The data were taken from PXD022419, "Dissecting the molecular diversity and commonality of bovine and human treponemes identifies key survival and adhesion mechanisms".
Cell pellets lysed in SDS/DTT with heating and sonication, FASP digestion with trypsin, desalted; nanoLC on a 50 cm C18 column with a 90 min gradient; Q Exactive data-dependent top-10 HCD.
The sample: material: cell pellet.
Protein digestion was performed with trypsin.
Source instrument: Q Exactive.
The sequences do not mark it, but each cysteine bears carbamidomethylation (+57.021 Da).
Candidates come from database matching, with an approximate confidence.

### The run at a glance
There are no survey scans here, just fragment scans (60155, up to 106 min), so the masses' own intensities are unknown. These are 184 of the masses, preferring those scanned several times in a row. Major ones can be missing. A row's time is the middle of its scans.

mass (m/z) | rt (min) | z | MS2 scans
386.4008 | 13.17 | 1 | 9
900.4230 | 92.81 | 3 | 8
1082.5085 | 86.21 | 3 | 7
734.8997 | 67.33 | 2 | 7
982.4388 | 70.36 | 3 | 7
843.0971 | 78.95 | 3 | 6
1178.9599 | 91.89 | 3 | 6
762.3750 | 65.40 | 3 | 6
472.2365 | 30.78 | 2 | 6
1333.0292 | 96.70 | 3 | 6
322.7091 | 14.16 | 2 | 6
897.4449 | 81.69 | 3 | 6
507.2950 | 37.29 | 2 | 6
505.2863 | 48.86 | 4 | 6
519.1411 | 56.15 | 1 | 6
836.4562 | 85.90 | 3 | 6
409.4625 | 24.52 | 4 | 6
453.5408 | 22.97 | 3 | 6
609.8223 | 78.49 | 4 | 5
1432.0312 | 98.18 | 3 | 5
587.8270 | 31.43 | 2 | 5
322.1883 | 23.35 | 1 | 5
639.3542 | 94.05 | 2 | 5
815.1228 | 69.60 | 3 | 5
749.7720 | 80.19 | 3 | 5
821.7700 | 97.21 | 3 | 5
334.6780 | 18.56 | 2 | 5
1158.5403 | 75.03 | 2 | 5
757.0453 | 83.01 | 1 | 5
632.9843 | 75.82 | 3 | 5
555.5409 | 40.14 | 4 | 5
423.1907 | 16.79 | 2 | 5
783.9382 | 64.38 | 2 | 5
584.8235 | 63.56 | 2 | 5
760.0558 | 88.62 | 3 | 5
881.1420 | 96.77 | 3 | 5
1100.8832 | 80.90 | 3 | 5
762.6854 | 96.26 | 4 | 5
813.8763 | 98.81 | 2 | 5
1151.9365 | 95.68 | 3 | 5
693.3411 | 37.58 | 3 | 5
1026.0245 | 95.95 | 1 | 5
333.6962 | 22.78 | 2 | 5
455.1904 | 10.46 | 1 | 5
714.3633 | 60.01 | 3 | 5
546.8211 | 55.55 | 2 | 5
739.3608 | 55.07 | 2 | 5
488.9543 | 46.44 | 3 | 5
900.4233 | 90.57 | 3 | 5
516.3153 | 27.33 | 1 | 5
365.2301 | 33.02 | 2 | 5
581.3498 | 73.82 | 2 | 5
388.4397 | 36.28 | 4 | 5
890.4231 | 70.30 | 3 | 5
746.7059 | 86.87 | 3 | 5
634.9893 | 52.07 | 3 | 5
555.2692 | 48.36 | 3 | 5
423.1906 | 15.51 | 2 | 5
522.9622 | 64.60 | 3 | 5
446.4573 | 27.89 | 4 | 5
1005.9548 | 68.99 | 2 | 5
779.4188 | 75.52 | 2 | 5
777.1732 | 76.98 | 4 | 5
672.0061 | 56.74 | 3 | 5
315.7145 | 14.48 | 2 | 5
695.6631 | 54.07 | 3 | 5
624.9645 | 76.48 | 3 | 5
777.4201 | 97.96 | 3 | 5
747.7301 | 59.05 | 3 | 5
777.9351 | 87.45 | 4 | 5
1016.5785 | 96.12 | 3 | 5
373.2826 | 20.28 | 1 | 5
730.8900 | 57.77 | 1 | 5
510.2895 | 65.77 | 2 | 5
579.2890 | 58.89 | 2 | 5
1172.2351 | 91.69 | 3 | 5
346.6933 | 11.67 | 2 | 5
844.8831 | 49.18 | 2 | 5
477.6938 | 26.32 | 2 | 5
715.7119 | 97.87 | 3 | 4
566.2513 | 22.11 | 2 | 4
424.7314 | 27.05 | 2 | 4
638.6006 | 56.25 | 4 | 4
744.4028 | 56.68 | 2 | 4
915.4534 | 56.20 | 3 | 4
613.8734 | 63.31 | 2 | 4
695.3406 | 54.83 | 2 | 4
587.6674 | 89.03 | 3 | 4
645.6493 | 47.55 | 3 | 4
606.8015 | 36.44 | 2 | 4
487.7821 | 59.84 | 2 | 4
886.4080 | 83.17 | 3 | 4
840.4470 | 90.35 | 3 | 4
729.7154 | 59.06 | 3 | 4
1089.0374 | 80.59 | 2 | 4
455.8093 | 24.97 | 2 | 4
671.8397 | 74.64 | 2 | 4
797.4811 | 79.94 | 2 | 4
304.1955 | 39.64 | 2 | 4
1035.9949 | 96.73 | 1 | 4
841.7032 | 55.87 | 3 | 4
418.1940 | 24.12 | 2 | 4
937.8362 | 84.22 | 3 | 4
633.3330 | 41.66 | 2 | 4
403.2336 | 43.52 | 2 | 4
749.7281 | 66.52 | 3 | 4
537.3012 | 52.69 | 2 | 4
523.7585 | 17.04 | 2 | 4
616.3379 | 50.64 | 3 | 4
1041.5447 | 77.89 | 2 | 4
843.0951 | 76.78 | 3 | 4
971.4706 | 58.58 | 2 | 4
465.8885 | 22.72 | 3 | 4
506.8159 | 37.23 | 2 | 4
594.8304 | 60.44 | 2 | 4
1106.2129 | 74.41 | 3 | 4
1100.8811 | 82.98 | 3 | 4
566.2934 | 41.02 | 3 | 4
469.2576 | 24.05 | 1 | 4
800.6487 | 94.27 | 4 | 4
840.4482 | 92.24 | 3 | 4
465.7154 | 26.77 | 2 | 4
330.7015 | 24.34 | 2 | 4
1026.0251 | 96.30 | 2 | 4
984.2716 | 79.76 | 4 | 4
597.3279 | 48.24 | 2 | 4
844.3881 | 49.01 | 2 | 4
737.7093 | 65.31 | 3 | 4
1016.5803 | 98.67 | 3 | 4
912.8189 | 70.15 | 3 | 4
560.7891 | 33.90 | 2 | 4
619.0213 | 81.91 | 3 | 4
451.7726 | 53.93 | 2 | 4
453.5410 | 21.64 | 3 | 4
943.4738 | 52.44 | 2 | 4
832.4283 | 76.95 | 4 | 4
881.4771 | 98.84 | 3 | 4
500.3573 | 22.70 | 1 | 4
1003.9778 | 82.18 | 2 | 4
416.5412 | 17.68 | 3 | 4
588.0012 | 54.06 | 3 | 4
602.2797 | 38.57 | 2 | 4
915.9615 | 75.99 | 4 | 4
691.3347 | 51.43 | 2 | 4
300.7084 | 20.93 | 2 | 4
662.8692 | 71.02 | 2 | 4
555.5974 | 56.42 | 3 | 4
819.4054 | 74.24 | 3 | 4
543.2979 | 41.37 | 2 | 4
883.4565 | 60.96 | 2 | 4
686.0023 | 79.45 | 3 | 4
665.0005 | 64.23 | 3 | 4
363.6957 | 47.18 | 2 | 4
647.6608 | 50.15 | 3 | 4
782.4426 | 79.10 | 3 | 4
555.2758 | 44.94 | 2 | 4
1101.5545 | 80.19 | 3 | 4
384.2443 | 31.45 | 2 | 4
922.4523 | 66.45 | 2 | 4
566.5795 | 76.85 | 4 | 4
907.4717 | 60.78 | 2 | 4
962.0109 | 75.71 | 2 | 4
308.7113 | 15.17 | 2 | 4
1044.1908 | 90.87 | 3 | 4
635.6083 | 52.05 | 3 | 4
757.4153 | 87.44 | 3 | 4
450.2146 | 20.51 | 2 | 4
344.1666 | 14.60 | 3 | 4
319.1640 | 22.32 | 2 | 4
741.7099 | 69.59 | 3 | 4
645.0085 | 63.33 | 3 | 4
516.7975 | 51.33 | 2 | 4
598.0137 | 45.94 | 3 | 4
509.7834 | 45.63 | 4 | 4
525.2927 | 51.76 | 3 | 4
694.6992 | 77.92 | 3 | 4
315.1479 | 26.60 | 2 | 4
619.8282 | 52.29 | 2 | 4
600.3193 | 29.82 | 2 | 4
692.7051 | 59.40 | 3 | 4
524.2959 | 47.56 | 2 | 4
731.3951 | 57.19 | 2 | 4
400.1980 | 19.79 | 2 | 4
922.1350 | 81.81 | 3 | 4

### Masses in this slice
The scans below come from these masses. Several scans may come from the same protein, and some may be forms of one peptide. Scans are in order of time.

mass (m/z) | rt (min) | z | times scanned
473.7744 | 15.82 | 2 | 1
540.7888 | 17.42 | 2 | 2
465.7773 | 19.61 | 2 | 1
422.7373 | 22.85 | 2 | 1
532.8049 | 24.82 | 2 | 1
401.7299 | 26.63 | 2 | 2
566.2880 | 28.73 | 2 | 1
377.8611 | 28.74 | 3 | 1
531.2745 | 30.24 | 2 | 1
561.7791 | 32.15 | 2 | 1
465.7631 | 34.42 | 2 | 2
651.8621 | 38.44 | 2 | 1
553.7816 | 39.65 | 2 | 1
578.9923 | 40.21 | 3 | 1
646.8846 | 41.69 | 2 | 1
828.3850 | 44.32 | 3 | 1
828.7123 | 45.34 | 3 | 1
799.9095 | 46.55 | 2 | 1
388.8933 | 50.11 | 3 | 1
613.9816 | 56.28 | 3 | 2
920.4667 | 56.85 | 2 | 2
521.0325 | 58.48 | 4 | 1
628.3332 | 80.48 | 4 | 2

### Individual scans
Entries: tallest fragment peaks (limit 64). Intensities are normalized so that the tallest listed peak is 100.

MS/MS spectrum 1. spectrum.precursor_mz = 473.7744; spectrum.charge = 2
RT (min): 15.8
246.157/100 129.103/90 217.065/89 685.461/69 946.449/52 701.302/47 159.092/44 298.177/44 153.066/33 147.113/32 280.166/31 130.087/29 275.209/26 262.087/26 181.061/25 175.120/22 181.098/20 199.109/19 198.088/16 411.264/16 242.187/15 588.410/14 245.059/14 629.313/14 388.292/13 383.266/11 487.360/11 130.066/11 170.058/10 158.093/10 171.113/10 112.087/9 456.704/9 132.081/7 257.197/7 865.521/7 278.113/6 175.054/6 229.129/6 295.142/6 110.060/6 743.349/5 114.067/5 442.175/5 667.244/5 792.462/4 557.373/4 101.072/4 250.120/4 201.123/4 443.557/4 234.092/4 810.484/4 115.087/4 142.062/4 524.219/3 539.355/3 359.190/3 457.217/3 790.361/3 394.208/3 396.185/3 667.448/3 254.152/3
Putative IDs:
1. M[Oxidation]NPTVIKK, probability 0.99
Protein: Phospho-sugar mutase (pgcA, A0A0B7H150, Treponema phagedenis)
Matched peaks:
y1-H2O 129.103
y6 685.461
int. PTV 298.177
y1 147.113
int. PTV-H2O 280.166
y1-NH3 130.087
y2 275.209
b2 262.087
b2-CH4SO 198.088
int. PTVI 411.264
y5 588.410
b2-NH3 245.059
y3 388.292
y4 487.360
y2-H2O 257.197
b3-CH4SO 295.142
b4-H2O 442.175
a2 234.092
int. PTVIK 539.355
y6-H2O 667.448

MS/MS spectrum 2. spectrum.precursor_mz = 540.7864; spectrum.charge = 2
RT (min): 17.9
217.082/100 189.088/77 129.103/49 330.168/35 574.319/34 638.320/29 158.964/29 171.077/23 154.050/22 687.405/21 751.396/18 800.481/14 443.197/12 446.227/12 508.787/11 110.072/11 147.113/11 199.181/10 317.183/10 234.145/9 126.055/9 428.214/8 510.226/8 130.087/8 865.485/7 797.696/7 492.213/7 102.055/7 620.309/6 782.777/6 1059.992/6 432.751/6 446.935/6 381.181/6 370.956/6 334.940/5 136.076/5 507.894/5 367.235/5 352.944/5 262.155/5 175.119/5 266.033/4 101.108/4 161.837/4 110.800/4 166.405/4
Putative IDs:
1. SELIKEM[Oxidation]SK, probability 0.99
Protein: Phospho-sugar mutase (pgcA, A0A0B7H150, Treponema phagedenis)
Matched peaks:
b2 217.082
a2 189.088
y1-H2O 129.103
b3 330.168
y5-CH4SO 574.319
y5 638.320
y6-CH4SO 687.405
y6 751.396
y4-CH4SO 446.227
precursor-CH4SO^2+ 508.787
y1 147.113
y3-CH4SO 317.183
y2 234.145
y4 510.226
y1-NH3 130.087
y4-H2O 492.213
imm. E 102.055
y5-H2O 620.309
y7^2+ 432.751
y3 381.181
imm. K 101.108

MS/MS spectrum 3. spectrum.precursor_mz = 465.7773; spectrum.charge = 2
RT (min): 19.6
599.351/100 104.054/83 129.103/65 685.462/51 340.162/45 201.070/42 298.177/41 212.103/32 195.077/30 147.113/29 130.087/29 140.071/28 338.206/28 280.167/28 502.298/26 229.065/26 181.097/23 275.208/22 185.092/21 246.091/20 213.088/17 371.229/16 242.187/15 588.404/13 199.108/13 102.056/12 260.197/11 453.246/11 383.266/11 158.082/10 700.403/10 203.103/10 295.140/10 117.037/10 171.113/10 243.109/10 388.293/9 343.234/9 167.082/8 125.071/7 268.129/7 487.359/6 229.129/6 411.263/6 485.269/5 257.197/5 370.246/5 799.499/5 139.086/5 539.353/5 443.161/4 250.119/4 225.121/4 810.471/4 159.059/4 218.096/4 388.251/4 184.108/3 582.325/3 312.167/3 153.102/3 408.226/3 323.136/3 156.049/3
Compared with scan 1, the neutral mass is about 15.99 Da lighter. Shared peaks include scan 1's y1, y2, y3, y4, y5 and y6. Moved by the same mass: that scan's b2 to 246.091.
Putative IDs:
1. MNPTVIKK, probability 0.99
Protein: Phospho-sugar mutase (pgcA, A0A0B7H150, Treponema phagedenis)
Matched peaks:
imm. M 104.054
y1-H2O 129.103
y6 685.462
int. PTV 298.177
y1 147.113
y1-NH3 130.087
int. PTV-H2O 280.167
b2-NH3 229.065
y2 275.208
b2 246.091
y5 588.404
y3 388.293
y6^2+ 343.234
y4 487.359
int. PTVI 411.263
y2-H2O 257.197
y7 799.499
int. PTVIK 539.353
a2 218.096

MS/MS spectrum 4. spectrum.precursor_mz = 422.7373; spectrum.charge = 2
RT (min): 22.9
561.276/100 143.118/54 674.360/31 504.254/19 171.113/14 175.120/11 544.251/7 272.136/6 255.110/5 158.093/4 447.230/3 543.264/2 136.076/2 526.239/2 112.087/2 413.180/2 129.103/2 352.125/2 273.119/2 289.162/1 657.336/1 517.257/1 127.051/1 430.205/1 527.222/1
Putative IDs:
1. GIIGGGTNR, probability 0.99
Protein: Phospho-sugar mutase (pgcA, A0A0B7H150, Treponema phagedenis)
Matched peaks:
y6 561.276
a2 143.118
y7 674.360
y5 504.254
b2 171.113
y1 175.120
y6-NH3 544.251
y2-NH3 272.136
int. GTN-H2O 255.110
y1-NH3 158.093
y4 447.230
y6-H2O 543.264
imm. R-NH3 112.087
int. GTN 273.119
y2 289.162
y7-NH3 657.336
y4-NH3 430.205

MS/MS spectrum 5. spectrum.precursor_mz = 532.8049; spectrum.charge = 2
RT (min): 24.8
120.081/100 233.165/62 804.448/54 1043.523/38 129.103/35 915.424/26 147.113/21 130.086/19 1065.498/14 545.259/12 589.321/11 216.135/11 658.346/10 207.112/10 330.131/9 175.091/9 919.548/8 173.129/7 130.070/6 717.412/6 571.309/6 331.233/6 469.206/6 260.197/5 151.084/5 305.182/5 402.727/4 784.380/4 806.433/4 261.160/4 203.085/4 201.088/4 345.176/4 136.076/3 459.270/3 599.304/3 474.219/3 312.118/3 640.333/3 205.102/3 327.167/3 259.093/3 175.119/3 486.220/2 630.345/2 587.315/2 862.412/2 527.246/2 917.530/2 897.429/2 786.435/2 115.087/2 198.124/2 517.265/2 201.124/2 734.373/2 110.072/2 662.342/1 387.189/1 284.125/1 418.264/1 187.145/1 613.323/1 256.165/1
Putative IDs:
1. FISKEEALK, probability 0.99
Protein: Phospho-sugar mutase (pgcA, A0A0B7H150, Treponema phagedenis)
Matched peaks:
imm. F 120.081
a2 233.165
y7 804.448
y1-H2O 129.103
y1 147.113
y1-NH3 130.086
y5 589.321
int. SK 216.135
int. EEA 330.131
int. IS-CO 173.129
y6 717.412
y5-H2O 571.309
y3 331.233
y2 260.197
y7^2+ 402.727
b2 261.160
int. EA 201.088
int. SKE 345.176
y8^2+ 459.270
int. SKEE 474.219
int. EEA-H2O 312.118
int. SKE-H2O 327.167
int. EE 259.093
b5-H2O 587.315
y8 917.530
y7-H2O 786.435
int. SK-H2O 198.124
int. IS 201.124
b6 734.373
int. KEE 387.189

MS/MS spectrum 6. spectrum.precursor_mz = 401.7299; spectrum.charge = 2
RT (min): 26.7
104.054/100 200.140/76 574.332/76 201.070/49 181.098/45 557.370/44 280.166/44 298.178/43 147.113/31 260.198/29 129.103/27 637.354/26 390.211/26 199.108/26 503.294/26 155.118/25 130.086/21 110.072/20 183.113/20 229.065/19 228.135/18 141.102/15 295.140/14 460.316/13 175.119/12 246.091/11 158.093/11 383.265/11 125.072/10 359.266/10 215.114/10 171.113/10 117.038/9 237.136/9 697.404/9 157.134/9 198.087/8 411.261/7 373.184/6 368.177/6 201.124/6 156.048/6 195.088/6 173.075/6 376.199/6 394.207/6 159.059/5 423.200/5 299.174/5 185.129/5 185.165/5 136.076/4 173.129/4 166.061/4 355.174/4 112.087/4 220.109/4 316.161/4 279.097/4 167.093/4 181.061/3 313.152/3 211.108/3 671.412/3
Against scan 3, the neutral mass is about 128.09 Da lighter. Recurring here: that scan's b2 and y1. Shifted by that mass: that scan's y3 to 260.198 (y2 here), y4 to 359.266 (y3 here), y5 to 460.316 (y4 here), y6 to 557.370 (y5 here), y7 to 671.412 (y6 here).
Putative IDs:
1. MNPTVIK, probability 0.99
Protein: Phospho-sugar mutase (pgcA, A0A0B7H150, Treponema phagedenis)
Matched peaks:
imm. M 104.054
y5 557.370
int. PTV-H2O 280.166
int. PTV 298.178
y1 147.113
y2 260.198
y1-H2O 129.103
y1-NH3 130.086
b2-NH3 229.065
int. NPT-H2O 295.140
y4 460.316
b2 246.091
y3 359.266
int. PTVI 411.261
int. NPT 313.152
y6 671.412

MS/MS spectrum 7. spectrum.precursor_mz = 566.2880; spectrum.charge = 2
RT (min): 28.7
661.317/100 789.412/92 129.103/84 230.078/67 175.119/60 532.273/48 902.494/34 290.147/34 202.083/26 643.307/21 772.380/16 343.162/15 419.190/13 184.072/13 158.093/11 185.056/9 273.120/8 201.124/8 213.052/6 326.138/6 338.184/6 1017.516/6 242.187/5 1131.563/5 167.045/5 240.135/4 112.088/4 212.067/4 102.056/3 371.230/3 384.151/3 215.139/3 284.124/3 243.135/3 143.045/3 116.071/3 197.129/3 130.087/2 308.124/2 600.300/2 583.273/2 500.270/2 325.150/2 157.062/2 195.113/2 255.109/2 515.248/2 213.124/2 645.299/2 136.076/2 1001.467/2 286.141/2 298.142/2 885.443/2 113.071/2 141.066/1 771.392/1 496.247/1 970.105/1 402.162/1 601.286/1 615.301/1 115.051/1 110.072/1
Putative IDs:
1. NDLKELEDR, probability 0.99
Protein: Phospho-sugar mutase (pgcA, A0A0B7H150, Treponema phagedenis)
Matched peaks:
y5 661.317
y6 789.412
b2 230.078
y1 175.119
y4 532.273
y7 902.494
y2 290.147
a2 202.083
y5-H2O 643.307
y6-NH3 772.380
b3 343.162
y3 419.190
y1-NH3 158.093
y2-NH3 273.120
b2-NH3 213.052
b3-NH3 326.138
y8 1017.516
int. LK 242.187
precursor 1131.563
imm. R-NH3 112.088
b2-H2O 212.067
imm. E 102.056
int. LKE 371.230
int. EL-CO 215.139
int. EL 243.135
b5 600.300
b5-NH3 583.273
int. KELE 500.270
b3-H2O 325.150
y4-NH3 515.248
y3-NH3 402.162

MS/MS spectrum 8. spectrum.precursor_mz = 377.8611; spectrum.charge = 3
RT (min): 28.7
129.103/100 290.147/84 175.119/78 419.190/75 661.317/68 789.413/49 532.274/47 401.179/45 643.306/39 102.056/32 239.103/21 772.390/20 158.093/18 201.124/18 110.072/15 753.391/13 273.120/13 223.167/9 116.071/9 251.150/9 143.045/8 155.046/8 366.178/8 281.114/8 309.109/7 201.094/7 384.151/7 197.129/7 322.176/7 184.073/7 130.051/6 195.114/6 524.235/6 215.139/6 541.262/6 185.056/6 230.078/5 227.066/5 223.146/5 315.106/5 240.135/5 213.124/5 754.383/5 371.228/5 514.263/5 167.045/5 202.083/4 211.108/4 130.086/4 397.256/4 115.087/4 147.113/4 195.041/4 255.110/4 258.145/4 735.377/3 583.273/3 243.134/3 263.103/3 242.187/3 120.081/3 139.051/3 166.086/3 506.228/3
The same neutral mass as scan 7, at another charge and at about the same time. The peaks in common include scan 7's b2, y1, y2, y3, y4, y5 and y6.
Putative IDs:
1. NDLKELEDR, probability 0.99
Protein: Phospho-sugar mutase (pgcA, A0A0B7H150, Treponema phagedenis)
Matched peaks:
y2 290.147
y1 175.119
y3 419.190
y5 661.317
y6 789.413
y4 532.274
y3-H2O 401.179
y5-H2O 643.306
imm. E 102.056
y6-NH3 772.390
y1-NH3 158.093
y2-NH3 273.120
y3-H2O^2+ 201.094
int. EL-CO 215.139
b2 230.078
int. KE-H2O 240.135
int. LKE 371.228
y4-H2O 514.263
a2 202.083
int. KE 258.145
b5-NH3 583.273
int. EL 243.134
int. LK 242.187

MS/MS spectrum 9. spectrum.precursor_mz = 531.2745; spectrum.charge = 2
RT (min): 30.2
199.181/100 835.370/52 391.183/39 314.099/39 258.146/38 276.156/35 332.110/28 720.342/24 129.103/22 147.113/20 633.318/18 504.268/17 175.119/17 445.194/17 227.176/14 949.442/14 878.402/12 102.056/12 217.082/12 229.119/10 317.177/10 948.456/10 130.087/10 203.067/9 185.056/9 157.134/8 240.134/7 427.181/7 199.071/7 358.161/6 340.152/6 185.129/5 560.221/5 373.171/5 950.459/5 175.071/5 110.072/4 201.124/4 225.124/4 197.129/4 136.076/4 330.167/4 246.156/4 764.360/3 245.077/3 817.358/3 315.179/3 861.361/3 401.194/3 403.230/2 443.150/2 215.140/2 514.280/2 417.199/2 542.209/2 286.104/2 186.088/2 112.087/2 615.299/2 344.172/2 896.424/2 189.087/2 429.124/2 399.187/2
Putative IDs:
1. IIDSEIDEK, probability 0.99
Protein: Phospho-sugar mutase (pgcA, A0A0B7H150, Treponema phagedenis)
Matched peaks:
a2 199.181
y7 835.370
y3 391.183
int. DSE-H2O 314.099
y2-H2O 258.146
y2 276.156
int. DSE 332.110
y6 720.342
y1-H2O 129.103
y1 147.113
y4 504.268
int. IDSE 445.194
b2 227.176
imm. E 102.056
int. SE 217.082
int. ID 229.119
y8 948.456
y1-NH3 130.087
int. DS 203.067
int. DS-H2O 185.056
int. SE-H2O 199.071
int. EID 358.161
int. EID-H2O 340.152
y3-H2O 373.171
int. DS-CO 175.071
int. ID-CO 201.124
int. SEI 330.167
int. DE 245.077
y7-H2O 817.358
y5-H2O 615.299
int. SE-CO 189.087

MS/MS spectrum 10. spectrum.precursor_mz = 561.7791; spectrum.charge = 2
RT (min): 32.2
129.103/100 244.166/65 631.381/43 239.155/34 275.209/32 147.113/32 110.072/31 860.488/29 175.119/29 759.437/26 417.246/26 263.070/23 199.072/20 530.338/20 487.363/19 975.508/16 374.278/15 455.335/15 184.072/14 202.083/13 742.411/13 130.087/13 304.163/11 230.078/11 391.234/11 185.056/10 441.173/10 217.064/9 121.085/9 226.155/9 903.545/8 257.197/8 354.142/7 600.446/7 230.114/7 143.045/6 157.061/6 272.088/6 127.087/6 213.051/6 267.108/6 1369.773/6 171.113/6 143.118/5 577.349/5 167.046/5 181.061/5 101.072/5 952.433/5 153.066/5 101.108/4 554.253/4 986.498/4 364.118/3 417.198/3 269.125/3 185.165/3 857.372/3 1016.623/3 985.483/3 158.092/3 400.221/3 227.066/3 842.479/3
Putative IDs:
1. M[Oxidation]DTQTILER, probability 0.99
Protein: Phospho-sugar mutase (pgcA, A0A0B7H150, Treponema phagedenis)
Matched peaks:
y5 631.381
y7 860.488
y1 175.119
y6 759.437
y3 417.246
b2 263.070
b2-CH4SO 199.072
y8 975.508
y6-NH3 742.411
y2 304.163
imm. Q 101.072
b3 364.118
y1-NH3 158.092
y3-NH3 400.221
y7-H2O 842.479
Looks chimeric with: NDSSEHIDTSIIVKK [z=3] - y1 147.113, b2 230.078, y2 275.209, y3 374.278, y4 487.363, y5 600.446, y12 1369.773

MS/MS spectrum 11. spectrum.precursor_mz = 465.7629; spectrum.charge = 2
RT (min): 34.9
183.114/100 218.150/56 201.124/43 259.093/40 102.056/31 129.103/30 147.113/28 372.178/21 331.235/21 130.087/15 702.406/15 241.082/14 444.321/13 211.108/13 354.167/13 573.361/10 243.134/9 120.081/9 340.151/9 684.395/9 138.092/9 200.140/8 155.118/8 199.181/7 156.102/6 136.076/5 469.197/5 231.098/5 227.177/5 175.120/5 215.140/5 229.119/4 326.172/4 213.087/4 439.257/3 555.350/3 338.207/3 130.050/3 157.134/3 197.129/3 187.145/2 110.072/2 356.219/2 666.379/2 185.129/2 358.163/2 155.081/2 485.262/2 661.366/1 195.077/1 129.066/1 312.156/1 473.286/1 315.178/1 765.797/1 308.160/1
Putative IDs:
1. EVEELIAK, probability 0.99
Protein: Phospho-sugar mutase (pgcA, A0A0B7H150, Treponema phagedenis)
Matched peaks:
y2 218.150
a2 201.124
int. EE 259.093
a1 102.056
y1-H2O 129.103
y1 147.113
int. EEL 372.178
y3 331.235
y1-NH3 130.087
y6 702.406
int. EE-H2O 241.082
y4 444.321
b2-H2O 211.108
int. EEL-H2O 354.167
y5 573.361
int. EL 243.134
b3-H2O 340.151
y6-H2O 684.395
y2-H2O 200.140
int. LI-CO 199.181
b4-H2O 469.197
int. EE-CO 231.098
int. LI 227.177
int. EL-CO 215.140
b2 229.119
y5-H2O 555.350
int. ELI-H2O 338.207
int. IA-CO 157.134
int. ELI 356.219
int. IA 185.129
b3 358.163
int. EELI 485.262

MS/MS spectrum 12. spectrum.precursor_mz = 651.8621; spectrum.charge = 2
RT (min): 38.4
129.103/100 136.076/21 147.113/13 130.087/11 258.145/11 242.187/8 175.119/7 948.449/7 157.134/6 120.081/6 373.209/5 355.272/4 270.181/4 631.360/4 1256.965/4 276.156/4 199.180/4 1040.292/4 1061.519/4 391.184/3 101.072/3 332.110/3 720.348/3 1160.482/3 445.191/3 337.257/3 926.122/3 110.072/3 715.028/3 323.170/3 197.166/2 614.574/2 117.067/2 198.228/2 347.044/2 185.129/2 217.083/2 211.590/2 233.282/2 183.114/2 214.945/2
Against scan 9, the neutral mass is about 241.18 Da heavier. The peaks in common include that scan's y1, y2, y3, y6 and y8.
Putative IDs:
1. LKIIDSEIDEK, probability 0.99
Protein: Phospho-sugar mutase (pgcA, A0A0B7H150, Treponema phagedenis)
Matched peaks:
y1-H2O 129.103
y1 147.113
y1-NH3 130.087
y2-H2O 258.145
b2 242.187
y8 948.449
b3 355.272
y2 276.156
y3 391.184
int. DSE 332.110
y6 720.348
int. IDSE 445.191
b3-H2O 337.257

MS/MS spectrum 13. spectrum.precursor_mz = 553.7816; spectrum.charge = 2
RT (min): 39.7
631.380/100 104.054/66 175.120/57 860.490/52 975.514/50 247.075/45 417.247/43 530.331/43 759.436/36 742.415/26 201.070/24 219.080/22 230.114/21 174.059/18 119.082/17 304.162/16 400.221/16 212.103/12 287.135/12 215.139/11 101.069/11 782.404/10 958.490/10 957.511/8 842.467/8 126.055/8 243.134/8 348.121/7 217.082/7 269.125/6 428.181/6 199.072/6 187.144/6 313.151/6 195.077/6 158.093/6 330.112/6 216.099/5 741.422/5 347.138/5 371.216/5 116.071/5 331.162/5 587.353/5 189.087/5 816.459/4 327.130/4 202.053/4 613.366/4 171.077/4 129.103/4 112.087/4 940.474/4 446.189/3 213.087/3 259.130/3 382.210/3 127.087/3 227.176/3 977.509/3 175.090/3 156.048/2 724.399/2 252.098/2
Against scan 10, the neutral mass is about 15.99 Da lighter. Shared peaks include scan 10's y1, y2, y3, y5, y6, y7 and y8. Moved by the same mass: that scan's b2 to 247.075, b3 to 348.121.
Putative IDs:
1. MDTQTILER, probability 0.99
Protein: Phospho-sugar mutase (pgcA, A0A0B7H150, Treponema phagedenis)
Matched peaks:
y5 631.380
imm. M 104.054
y1 175.120
y7 860.490
y8 975.514
b2 247.075
y3 417.247
y4 530.331
y6 759.436
y6-NH3 742.415
a2 219.080
int. TQ 230.114
y2 304.162
y3-NH3 400.221
int. TQ-H2O 212.103
y2-NH3 287.135
int. TI 215.139
y8-NH3 958.490
y8-H2O 957.511
y7-H2O 842.467
int. LE 243.134
b3 348.121
int. DT 217.082
int. DT-H2O 199.072
int. TI-CO 187.144
int. TQT-H2O 313.151
y1-NH3 158.093
b3-H2O 330.112
y6-H2O 741.422
y6-H2O^2+ 371.216
int. TQT 331.162
int. DT-CO 189.087
y5-H2O 613.366
imm. R-NH3 112.087
int. DTQT 446.189
int. IL 227.176

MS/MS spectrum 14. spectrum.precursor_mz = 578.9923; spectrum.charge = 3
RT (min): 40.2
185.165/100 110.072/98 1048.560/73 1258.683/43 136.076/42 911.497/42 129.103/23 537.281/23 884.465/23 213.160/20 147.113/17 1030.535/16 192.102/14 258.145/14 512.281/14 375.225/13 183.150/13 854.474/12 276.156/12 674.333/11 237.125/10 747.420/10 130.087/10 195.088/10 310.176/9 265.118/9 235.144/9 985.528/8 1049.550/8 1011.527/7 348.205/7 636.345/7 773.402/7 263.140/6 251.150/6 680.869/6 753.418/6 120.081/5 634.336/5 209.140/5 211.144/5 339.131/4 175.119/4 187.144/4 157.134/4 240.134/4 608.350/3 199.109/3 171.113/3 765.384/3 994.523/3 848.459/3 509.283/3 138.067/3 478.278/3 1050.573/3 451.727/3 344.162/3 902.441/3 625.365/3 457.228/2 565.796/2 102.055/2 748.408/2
Putative IDs:
1. IVYTPLHGTGALHVEK, probability 0.99
Protein: Phospho-sugar mutase (pgcA, A0A0B7H150, Treponema phagedenis)
Matched peaks:
a2 185.165
imm. H 110.072
y10 1048.560
y12 1258.683
imm. Y 136.076
y9 911.497
y1-H2O 129.103
b2 213.160
y1 147.113
y10-H2O 1030.535
y2-H2O 258.145
y4 512.281
y3 375.225
int. PL-CO 183.150
y8 854.474
y2 276.156
int. YT-CO 237.125
y1-NH3 130.087
int. HG 195.088
int. YT 265.118
int. VY-CO 235.144
int. PLH 348.205
int. VY 263.140
int. LH 251.150
b13^2+ 680.869
y7 753.418
int. PL 211.144
y5-NH3 608.350
int. TP 199.109
int. TP-CO 171.113
y5 625.365
imm. E 102.055

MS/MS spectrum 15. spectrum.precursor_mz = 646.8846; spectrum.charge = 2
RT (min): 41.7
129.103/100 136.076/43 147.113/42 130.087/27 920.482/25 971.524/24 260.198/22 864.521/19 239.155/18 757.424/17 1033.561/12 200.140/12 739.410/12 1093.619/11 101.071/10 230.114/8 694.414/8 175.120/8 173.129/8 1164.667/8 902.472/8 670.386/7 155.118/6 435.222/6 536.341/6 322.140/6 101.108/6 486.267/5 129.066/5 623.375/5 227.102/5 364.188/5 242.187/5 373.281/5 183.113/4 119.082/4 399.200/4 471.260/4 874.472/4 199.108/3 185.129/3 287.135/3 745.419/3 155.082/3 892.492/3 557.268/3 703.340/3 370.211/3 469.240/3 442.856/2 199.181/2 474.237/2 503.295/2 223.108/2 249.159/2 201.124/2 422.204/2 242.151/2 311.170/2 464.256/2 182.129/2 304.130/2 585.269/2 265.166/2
Putative IDs:
1. KATQGLASYIIK, probability 0.99
Protein: Phospho-sugar mutase (pgcA, A0A0B7H150, Treponema phagedenis)
Matched peaks:
y1-H2O 129.103
imm. Y 136.076
y1 147.113
y1-NH3 130.087
b9 920.482
y2 260.198
y8 864.521
b8 757.424
b10 1033.561
b2 200.140
b8-H2O 739.410
y10 1093.619
imm. Q 101.071
int. TQ 230.114
y6 694.414
y11 1164.667
b9-H2O 902.472
b7 670.386
int. LASY 435.222
y4 536.341
int. ASY 322.140
a1 101.108
b5 486.267
y5 623.375
int. SYI 364.188
y2-H2O 242.187
y3 373.281
b2-NH3 183.113
int. LA 185.129
int. TQG 287.135
a9 892.492
b8-H2O^2+ 370.211
b5-NH3 469.240
int. GLA 242.151
b2-H2O 182.129
int. ASY-H2O 304.130

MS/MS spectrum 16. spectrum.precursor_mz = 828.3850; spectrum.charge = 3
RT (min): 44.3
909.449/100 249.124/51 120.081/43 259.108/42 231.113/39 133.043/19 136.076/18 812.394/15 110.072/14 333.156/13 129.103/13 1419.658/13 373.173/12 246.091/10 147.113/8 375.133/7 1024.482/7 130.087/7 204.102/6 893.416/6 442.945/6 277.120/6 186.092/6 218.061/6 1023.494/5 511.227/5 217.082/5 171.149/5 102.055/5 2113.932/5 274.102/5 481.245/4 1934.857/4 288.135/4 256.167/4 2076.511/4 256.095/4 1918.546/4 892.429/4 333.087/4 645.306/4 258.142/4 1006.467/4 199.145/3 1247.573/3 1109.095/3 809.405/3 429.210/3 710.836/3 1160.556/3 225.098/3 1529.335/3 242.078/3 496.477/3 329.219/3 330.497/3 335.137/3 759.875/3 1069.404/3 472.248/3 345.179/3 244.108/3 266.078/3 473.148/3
Putative IDs:
1. EFGCDTGVVVTASHNPPAYNGYK, probability 0.99
Protein: Phospho-sugar mutase (pgcA, A0A0B7H150, Treponema phagedenis)
Matched peaks:
y8 909.449
a2 249.124
imm. F 120.081
b2-H2O 259.108
imm. C(cam) 133.043
imm. Y 136.076
y7 812.394
imm. H 110.072
y1-H2O 129.103
y13 1419.658
int. DTGV 373.173
y1 147.113
y1-NH3 130.087
b2 277.120
int. GC 218.061
y9 1023.494
int. DT 217.082
int. VV-CO 171.149
a1 102.055
int. DTG 274.102
y4 481.245
int. GVV 256.167
int. DTG-H2O 256.095
y8-NH3 892.429
int. GCD 333.087
y9-NH3 1006.467
int. VV 199.145
y11 1247.573
y15^2+ 809.405
y10 1160.556
int. SH 225.098
int. YNG 335.137
y14^2+ 759.875

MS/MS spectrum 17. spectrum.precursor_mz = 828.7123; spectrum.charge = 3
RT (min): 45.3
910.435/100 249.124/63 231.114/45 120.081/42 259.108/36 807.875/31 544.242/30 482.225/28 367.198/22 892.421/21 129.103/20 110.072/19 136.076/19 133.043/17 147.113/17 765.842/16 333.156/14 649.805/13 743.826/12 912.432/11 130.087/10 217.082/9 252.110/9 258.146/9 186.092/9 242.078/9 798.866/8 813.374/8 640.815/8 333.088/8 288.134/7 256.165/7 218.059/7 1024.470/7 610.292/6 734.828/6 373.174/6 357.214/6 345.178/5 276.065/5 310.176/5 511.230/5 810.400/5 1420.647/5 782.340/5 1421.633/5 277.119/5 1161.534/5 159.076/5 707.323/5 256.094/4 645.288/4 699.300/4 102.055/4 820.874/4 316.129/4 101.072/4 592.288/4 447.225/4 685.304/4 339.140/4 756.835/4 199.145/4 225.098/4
Relative to scan 16, this peptide measures about 0.98 Da heavier. Recurring here: that scan's b2 and y1. Moved by the same mass: scan 16's y4 to 482.225, y7 to 813.374, y8 to 910.435, y9 to 1024.470, y10 to 1161.534.
Putative IDs:
1. EFGCDTGVVVTASHNPPAYN[Deamidated]GYK, probability 0.99
Protein: Phospho-sugar mutase (pgcA, A0A0B7H150, Treponema phagedenis)
Matched peaks:
y8 910.435
a2 249.124
imm. F 120.081
b2-H2O 259.108
int. PPAYN[Deamidated] 544.242
y4 482.225
y3 367.198
y1-H2O 129.103
imm. H 110.072
imm. Y 136.076
imm. C(cam) 133.043
y1 147.113
y1-NH3 130.087
int. DT 217.082
int. HN 252.110
int. TGV 258.146
y7 813.374
int. GCD 333.088
int. GVV 256.165
int. GC 218.059
y9 1024.470
int. DTGV 373.174
int. TGVV 357.214
int. CD 276.065
y2 310.176
y13 1420.647
b2 277.119
y10 1161.534
int. TG 159.076
y5 645.288
y6-NH3 699.300
a1 102.055
b3-H2O 316.129
int. SHN 339.140
int. VV 199.145
int. SH 225.098

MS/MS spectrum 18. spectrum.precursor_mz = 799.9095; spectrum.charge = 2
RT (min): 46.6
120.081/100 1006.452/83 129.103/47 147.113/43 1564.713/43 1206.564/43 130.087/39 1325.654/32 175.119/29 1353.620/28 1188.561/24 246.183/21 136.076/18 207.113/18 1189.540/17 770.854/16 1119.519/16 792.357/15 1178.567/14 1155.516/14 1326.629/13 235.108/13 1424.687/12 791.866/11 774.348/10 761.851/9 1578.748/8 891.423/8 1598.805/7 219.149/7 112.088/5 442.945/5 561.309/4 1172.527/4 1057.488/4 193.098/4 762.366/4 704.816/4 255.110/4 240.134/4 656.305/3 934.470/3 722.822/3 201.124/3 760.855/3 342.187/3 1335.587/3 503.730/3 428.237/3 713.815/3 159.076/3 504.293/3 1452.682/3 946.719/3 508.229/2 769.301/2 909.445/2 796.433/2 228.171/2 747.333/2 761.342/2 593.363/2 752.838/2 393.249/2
Putative IDs:
1. AYLREEEDLSFVK, probability 0.99
Protein: Phospho-sugar mutase (pgcA, A0A0B7H150, Treponema phagedenis)
Matched peaks:
imm. F 120.081
b8 1006.452
y1-H2O 129.103
y1 147.113
b10 1206.564
y1-NH3 130.087
b11 1353.620
b10-H2O 1188.561
y2 246.183
imm. Y 136.076
a2 207.113
b10-NH3 1189.540
b9 1119.519
a10 1178.567
b2 235.108
b7 891.423
precursor 1598.805
imm. R-NH3 112.088
b6 762.366
int. LS 201.124
b8^2+ 503.730
b4 504.293
b12 1452.682
y2-H2O 228.171
y5 593.363
y3 393.249

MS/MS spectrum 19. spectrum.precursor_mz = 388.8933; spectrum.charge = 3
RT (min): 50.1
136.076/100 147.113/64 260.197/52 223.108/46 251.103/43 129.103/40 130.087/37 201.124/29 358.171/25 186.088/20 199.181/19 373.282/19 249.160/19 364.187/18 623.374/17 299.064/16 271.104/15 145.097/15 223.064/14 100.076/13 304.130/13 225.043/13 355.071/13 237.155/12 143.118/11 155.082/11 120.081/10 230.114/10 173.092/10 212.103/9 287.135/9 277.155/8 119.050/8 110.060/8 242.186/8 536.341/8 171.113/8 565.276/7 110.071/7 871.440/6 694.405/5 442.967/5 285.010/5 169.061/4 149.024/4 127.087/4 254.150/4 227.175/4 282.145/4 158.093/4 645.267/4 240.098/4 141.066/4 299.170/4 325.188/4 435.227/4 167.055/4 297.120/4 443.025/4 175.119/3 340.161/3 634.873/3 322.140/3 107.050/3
Against scan 15, this peptide measures about 128.10 Da lighter. Recurring here: that scan's y1, y2, y3, y4, y5 and y6. Shifted by that mass: scan 15's b5 to 358.171 (b4 here).
Putative IDs:
1. ATQGLASYIIK, probability 0.98
Protein: Phospho-sugar mutase (pgcA, A0A0B7H150, Treponema phagedenis)
Matched peaks:
imm. Y 136.076
y1 147.113
y2 260.197
int. SY-CO 223.108
int. SY 251.103
y1-H2O 129.103
y1-NH3 130.087
b4 358.171
int. QG 186.088
int. II-CO 199.181
y3 373.282
int. YI-CO 249.160
int. SYI 364.187
y5 623.374
a2 145.097
int. ASY-H2O 304.130
int. GL-CO 143.118
b2-H2O 155.082
int. TQ 230.114
b2 173.092
int. TQ-H2O 212.103
int. TQG 287.135
int. YI 277.155
y2-H2O 242.186
y4 536.341
int. GL 171.113
y6 694.405
int. II 227.175
int. QG-CO 158.093
int. QGL 299.170
b4-H2O 340.161
int. ASY 322.140

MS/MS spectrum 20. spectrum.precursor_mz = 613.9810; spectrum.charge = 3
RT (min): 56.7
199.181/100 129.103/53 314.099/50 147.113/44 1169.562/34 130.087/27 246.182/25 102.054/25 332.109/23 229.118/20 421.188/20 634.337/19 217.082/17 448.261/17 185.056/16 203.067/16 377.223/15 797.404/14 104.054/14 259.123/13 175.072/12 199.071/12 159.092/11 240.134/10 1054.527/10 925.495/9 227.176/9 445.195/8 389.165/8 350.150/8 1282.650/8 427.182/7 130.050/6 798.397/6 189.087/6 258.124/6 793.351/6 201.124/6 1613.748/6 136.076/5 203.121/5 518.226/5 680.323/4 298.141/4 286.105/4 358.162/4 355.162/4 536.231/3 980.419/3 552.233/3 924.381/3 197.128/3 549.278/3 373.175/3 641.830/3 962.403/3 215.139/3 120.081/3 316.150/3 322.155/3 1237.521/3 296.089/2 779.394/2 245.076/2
Relative to scan 9, this peptide measures about 778.39 Da heavier. The peaks in common include that scan's b2 and y1. Moved by the same mass: scan 9's y2 to 1054.527 (y8 here), y3 to 1169.562 (y9 here), y4 to 1282.650 (y10 here), y7 to 1613.748 (y13 here).
Putative IDs:
1. IIDSEIDEKYWAMVK, probability 0.99
Protein: Phospho-sugar mutase (pgcA, A0A0B7H150, Treponema phagedenis)
Matched peaks:
a2 199.181
y1-H2O 129.103
int. DSE-H2O 314.099
y1 147.113
y9 1169.562
y1-NH3 130.087
y2 246.182
imm. E 102.054
int. DSE 332.109
int. ID 229.118
int. YWA 421.188
y5 634.337
int. SE 217.082
y4 448.261
int. DS-H2O 185.056
int. DS 203.067
y3 377.223
y6 797.404
imm. M 104.054
int. DS-CO 175.072
int. SE-H2O 199.071
imm. W 159.092
y8 1054.527
y7 925.495
b2 227.176
int. IDSE 445.195
int. WAM 389.165
int. YW 350.150
y10 1282.650
int. SE-CO 189.087
int. WA 258.124
int. ID-CO 201.124
y13 1613.748
imm. Y 136.076
int. IDS-H2O 298.141
int. EID 358.162
int. DEK-H2O 355.162
int. DEKY 536.231
int. DEK 373.175
y10^2+ 641.830
int. IDS 316.150
int. YW-CO 322.155
int. DE 245.076

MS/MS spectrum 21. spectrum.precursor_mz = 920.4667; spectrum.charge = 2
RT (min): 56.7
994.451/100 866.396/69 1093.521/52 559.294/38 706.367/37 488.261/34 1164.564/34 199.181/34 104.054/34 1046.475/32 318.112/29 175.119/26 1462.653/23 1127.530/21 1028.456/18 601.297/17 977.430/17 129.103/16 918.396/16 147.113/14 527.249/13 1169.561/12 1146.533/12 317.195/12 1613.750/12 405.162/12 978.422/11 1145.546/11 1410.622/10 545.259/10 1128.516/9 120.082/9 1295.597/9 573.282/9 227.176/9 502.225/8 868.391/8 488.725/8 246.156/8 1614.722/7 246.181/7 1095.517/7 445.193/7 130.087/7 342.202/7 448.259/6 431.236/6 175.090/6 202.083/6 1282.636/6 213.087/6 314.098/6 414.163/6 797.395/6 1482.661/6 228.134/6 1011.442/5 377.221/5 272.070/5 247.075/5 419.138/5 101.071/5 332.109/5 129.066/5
Same neutral mass as scan 20, at another charge and at about the same time. Shared peaks include that scan's y1, y2, y3, y4, y6, y9, y10 and y13.
Putative IDs:
1. IIDSEIDEKYWAMVK, probability 0.99
Protein: Phospho-sugar mutase (pgcA, A0A0B7H150, Treponema phagedenis)
Matched peaks:
a2 199.181
imm. M 104.054
y1-H2O 129.103
y1 147.113
y9 1169.561
y13 1613.750
b2 227.176
y2 246.181
y1-NH3 130.087
b3 342.202
y4 448.259
y4-NH3 431.236
y10 1282.636
y6 797.395
y3 377.221
Looks chimeric with: ETSNIKDGSNVMADMAVQCFAGNAAR [z=3] - y1 175.119, y2 246.156, y3 317.195, b5 545.259, y6 559.294, y7 706.367, y8 866.396, y9 994.451, b10 1046.475, y10 1093.521, b11 1145.546, y11 1164.564, y12 1295.597, y13 1410.622, b14 1462.653

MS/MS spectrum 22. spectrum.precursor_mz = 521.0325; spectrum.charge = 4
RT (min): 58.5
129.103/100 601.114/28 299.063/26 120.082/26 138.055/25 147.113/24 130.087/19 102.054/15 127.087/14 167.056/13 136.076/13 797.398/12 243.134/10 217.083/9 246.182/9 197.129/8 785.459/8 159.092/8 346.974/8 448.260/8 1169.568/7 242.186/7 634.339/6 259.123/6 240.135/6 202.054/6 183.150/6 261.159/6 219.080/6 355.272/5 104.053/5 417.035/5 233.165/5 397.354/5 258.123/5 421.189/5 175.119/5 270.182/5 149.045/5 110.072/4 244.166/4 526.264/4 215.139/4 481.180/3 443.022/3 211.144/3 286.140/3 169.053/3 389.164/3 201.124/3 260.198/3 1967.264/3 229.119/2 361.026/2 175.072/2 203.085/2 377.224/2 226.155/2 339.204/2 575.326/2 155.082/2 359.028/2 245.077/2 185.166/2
Relative to scan 20, the neutral mass is about 241.18 Da heavier. The peaks in common include scan 20's y1, y2, y3, y4, y5, y6 and y9.
Putative IDs:
1. LKIIDSEIDEKYWAMVK, probability 0.99
Protein: Phospho-sugar mutase (pgcA, A0A0B7H150, Treponema phagedenis)
Matched peaks:
y1-H2O 129.103
y1 147.113
y1-NH3 130.087
imm. E 102.054
imm. Y 136.076
y6 797.398
y2 246.182
imm. W 159.092
y4 448.260
y9 1169.568
b2 242.186
y5 634.339
b3 355.272
imm. M 104.053
int. YWA 421.189
int. WAM 389.164
y3 377.224

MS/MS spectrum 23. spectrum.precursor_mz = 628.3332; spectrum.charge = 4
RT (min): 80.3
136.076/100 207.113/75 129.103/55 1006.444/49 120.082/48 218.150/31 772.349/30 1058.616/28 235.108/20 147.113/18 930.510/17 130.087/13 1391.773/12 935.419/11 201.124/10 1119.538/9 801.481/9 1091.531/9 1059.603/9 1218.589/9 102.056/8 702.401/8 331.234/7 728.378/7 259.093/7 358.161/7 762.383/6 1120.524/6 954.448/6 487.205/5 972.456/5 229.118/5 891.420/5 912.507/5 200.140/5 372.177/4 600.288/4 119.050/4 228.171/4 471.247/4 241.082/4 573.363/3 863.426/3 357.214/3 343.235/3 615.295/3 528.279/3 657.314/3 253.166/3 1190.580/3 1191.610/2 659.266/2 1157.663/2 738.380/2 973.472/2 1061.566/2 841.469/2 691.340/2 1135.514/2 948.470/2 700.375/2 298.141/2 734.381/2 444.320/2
Compared with scan 18, the neutral mass is about 911.50 Da heavier. The peaks in common include that scan's b2, b6, b7, b8, b9 and y1. Shifted by that mass: that scan's y2 to 1157.663 (y10 here).
Putative IDs:
1. AYLREEEDLSFVKEVEELIAK, probability 0.99
Protein: Phospho-sugar mutase (pgcA, A0A0B7H150, Treponema phagedenis)
Matched peaks:
imm. Y 136.076
a2 207.113
y1-H2O 129.103
b8 1006.444
imm. F 120.082
y2 218.150
y9 1058.616
b2 235.108
y1 147.113
y8 930.510
y1-NH3 130.087
y12 1391.773
y2-NH3 201.124
b9 1119.538
y7 801.481
imm. E 102.056
y6 702.401
y3 331.234
int. EE 259.093
int. EDL 358.161
b6 762.383
int. EEDL 487.205
int. DL 229.118
b7 891.420
y8-H2O 912.507
y2-H2O 200.140
int. EEL 372.177
int. VK 228.171
int. VEEL 471.247
int. EE-H2O 241.082
y5 573.363
a7 863.426
int. VKE 357.214
int. LREE 528.279
y10 1157.663
a6 734.381
y4 444.320

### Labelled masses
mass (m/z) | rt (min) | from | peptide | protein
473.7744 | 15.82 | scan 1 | M[Oxidation]NPTVIKK | pgcA
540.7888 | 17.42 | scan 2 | SELIKEM[Oxidation]SK | pgcA
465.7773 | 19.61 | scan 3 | MNPTVIKK | pgcA
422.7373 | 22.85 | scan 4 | GIIGGGTNR | pgcA
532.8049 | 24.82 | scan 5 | FISKEEALK | pgcA
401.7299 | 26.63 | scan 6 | MNPTVIK | pgcA
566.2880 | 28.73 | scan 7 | NDLKELEDR | pgcA
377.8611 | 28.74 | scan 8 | NDLKELEDR | pgcA
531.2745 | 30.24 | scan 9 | IIDSEIDEK | pgcA
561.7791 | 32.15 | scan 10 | M[Oxidation]DTQTILER | pgcA
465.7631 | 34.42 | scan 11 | EVEELIAK | pgcA
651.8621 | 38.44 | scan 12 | LKIIDSEIDEK | pgcA
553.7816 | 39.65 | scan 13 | MDTQTILER | pgcA
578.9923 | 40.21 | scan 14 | IVYTPLHGTGALHVEK | pgcA
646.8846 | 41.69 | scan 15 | KATQGLASYIIK | pgcA
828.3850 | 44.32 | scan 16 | EFGCDTGVVVTASHNPPAYNGYK | pgcA
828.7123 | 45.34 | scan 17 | EFGCDTGVVVTASHNPPAYN[Deamidated]GYK | pgcA
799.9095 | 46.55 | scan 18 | AYLREEEDLSFVK | pgcA
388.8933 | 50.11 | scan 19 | ATQGLASYIIK | pgcA
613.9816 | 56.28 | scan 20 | IIDSEIDEKYWAMVK | pgcA
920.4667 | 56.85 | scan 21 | IIDSEIDEKYWAMVK | pgcA
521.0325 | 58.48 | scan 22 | LKIIDSEIDEKYWAMVK | pgcA
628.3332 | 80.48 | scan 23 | AYLREEEDLSFVKEVEELIAK | pgcA

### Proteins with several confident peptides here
- Scans 1, 2, 3, 4, 5, 6, 7, 8, 9, 10, 11, 12, 13, 14, 15, 16, 17, 18, 19, 20, 21, 22 and 23: 18 peptides of Phospho-sugar mutase (pgcA, A0A0B7H150, Treponema phagedenis). These scans cover residues 1-9, 12-41, 55-82, 141-163, 192-200, 204-220, 226-234 and 238-253 of its 585 residues.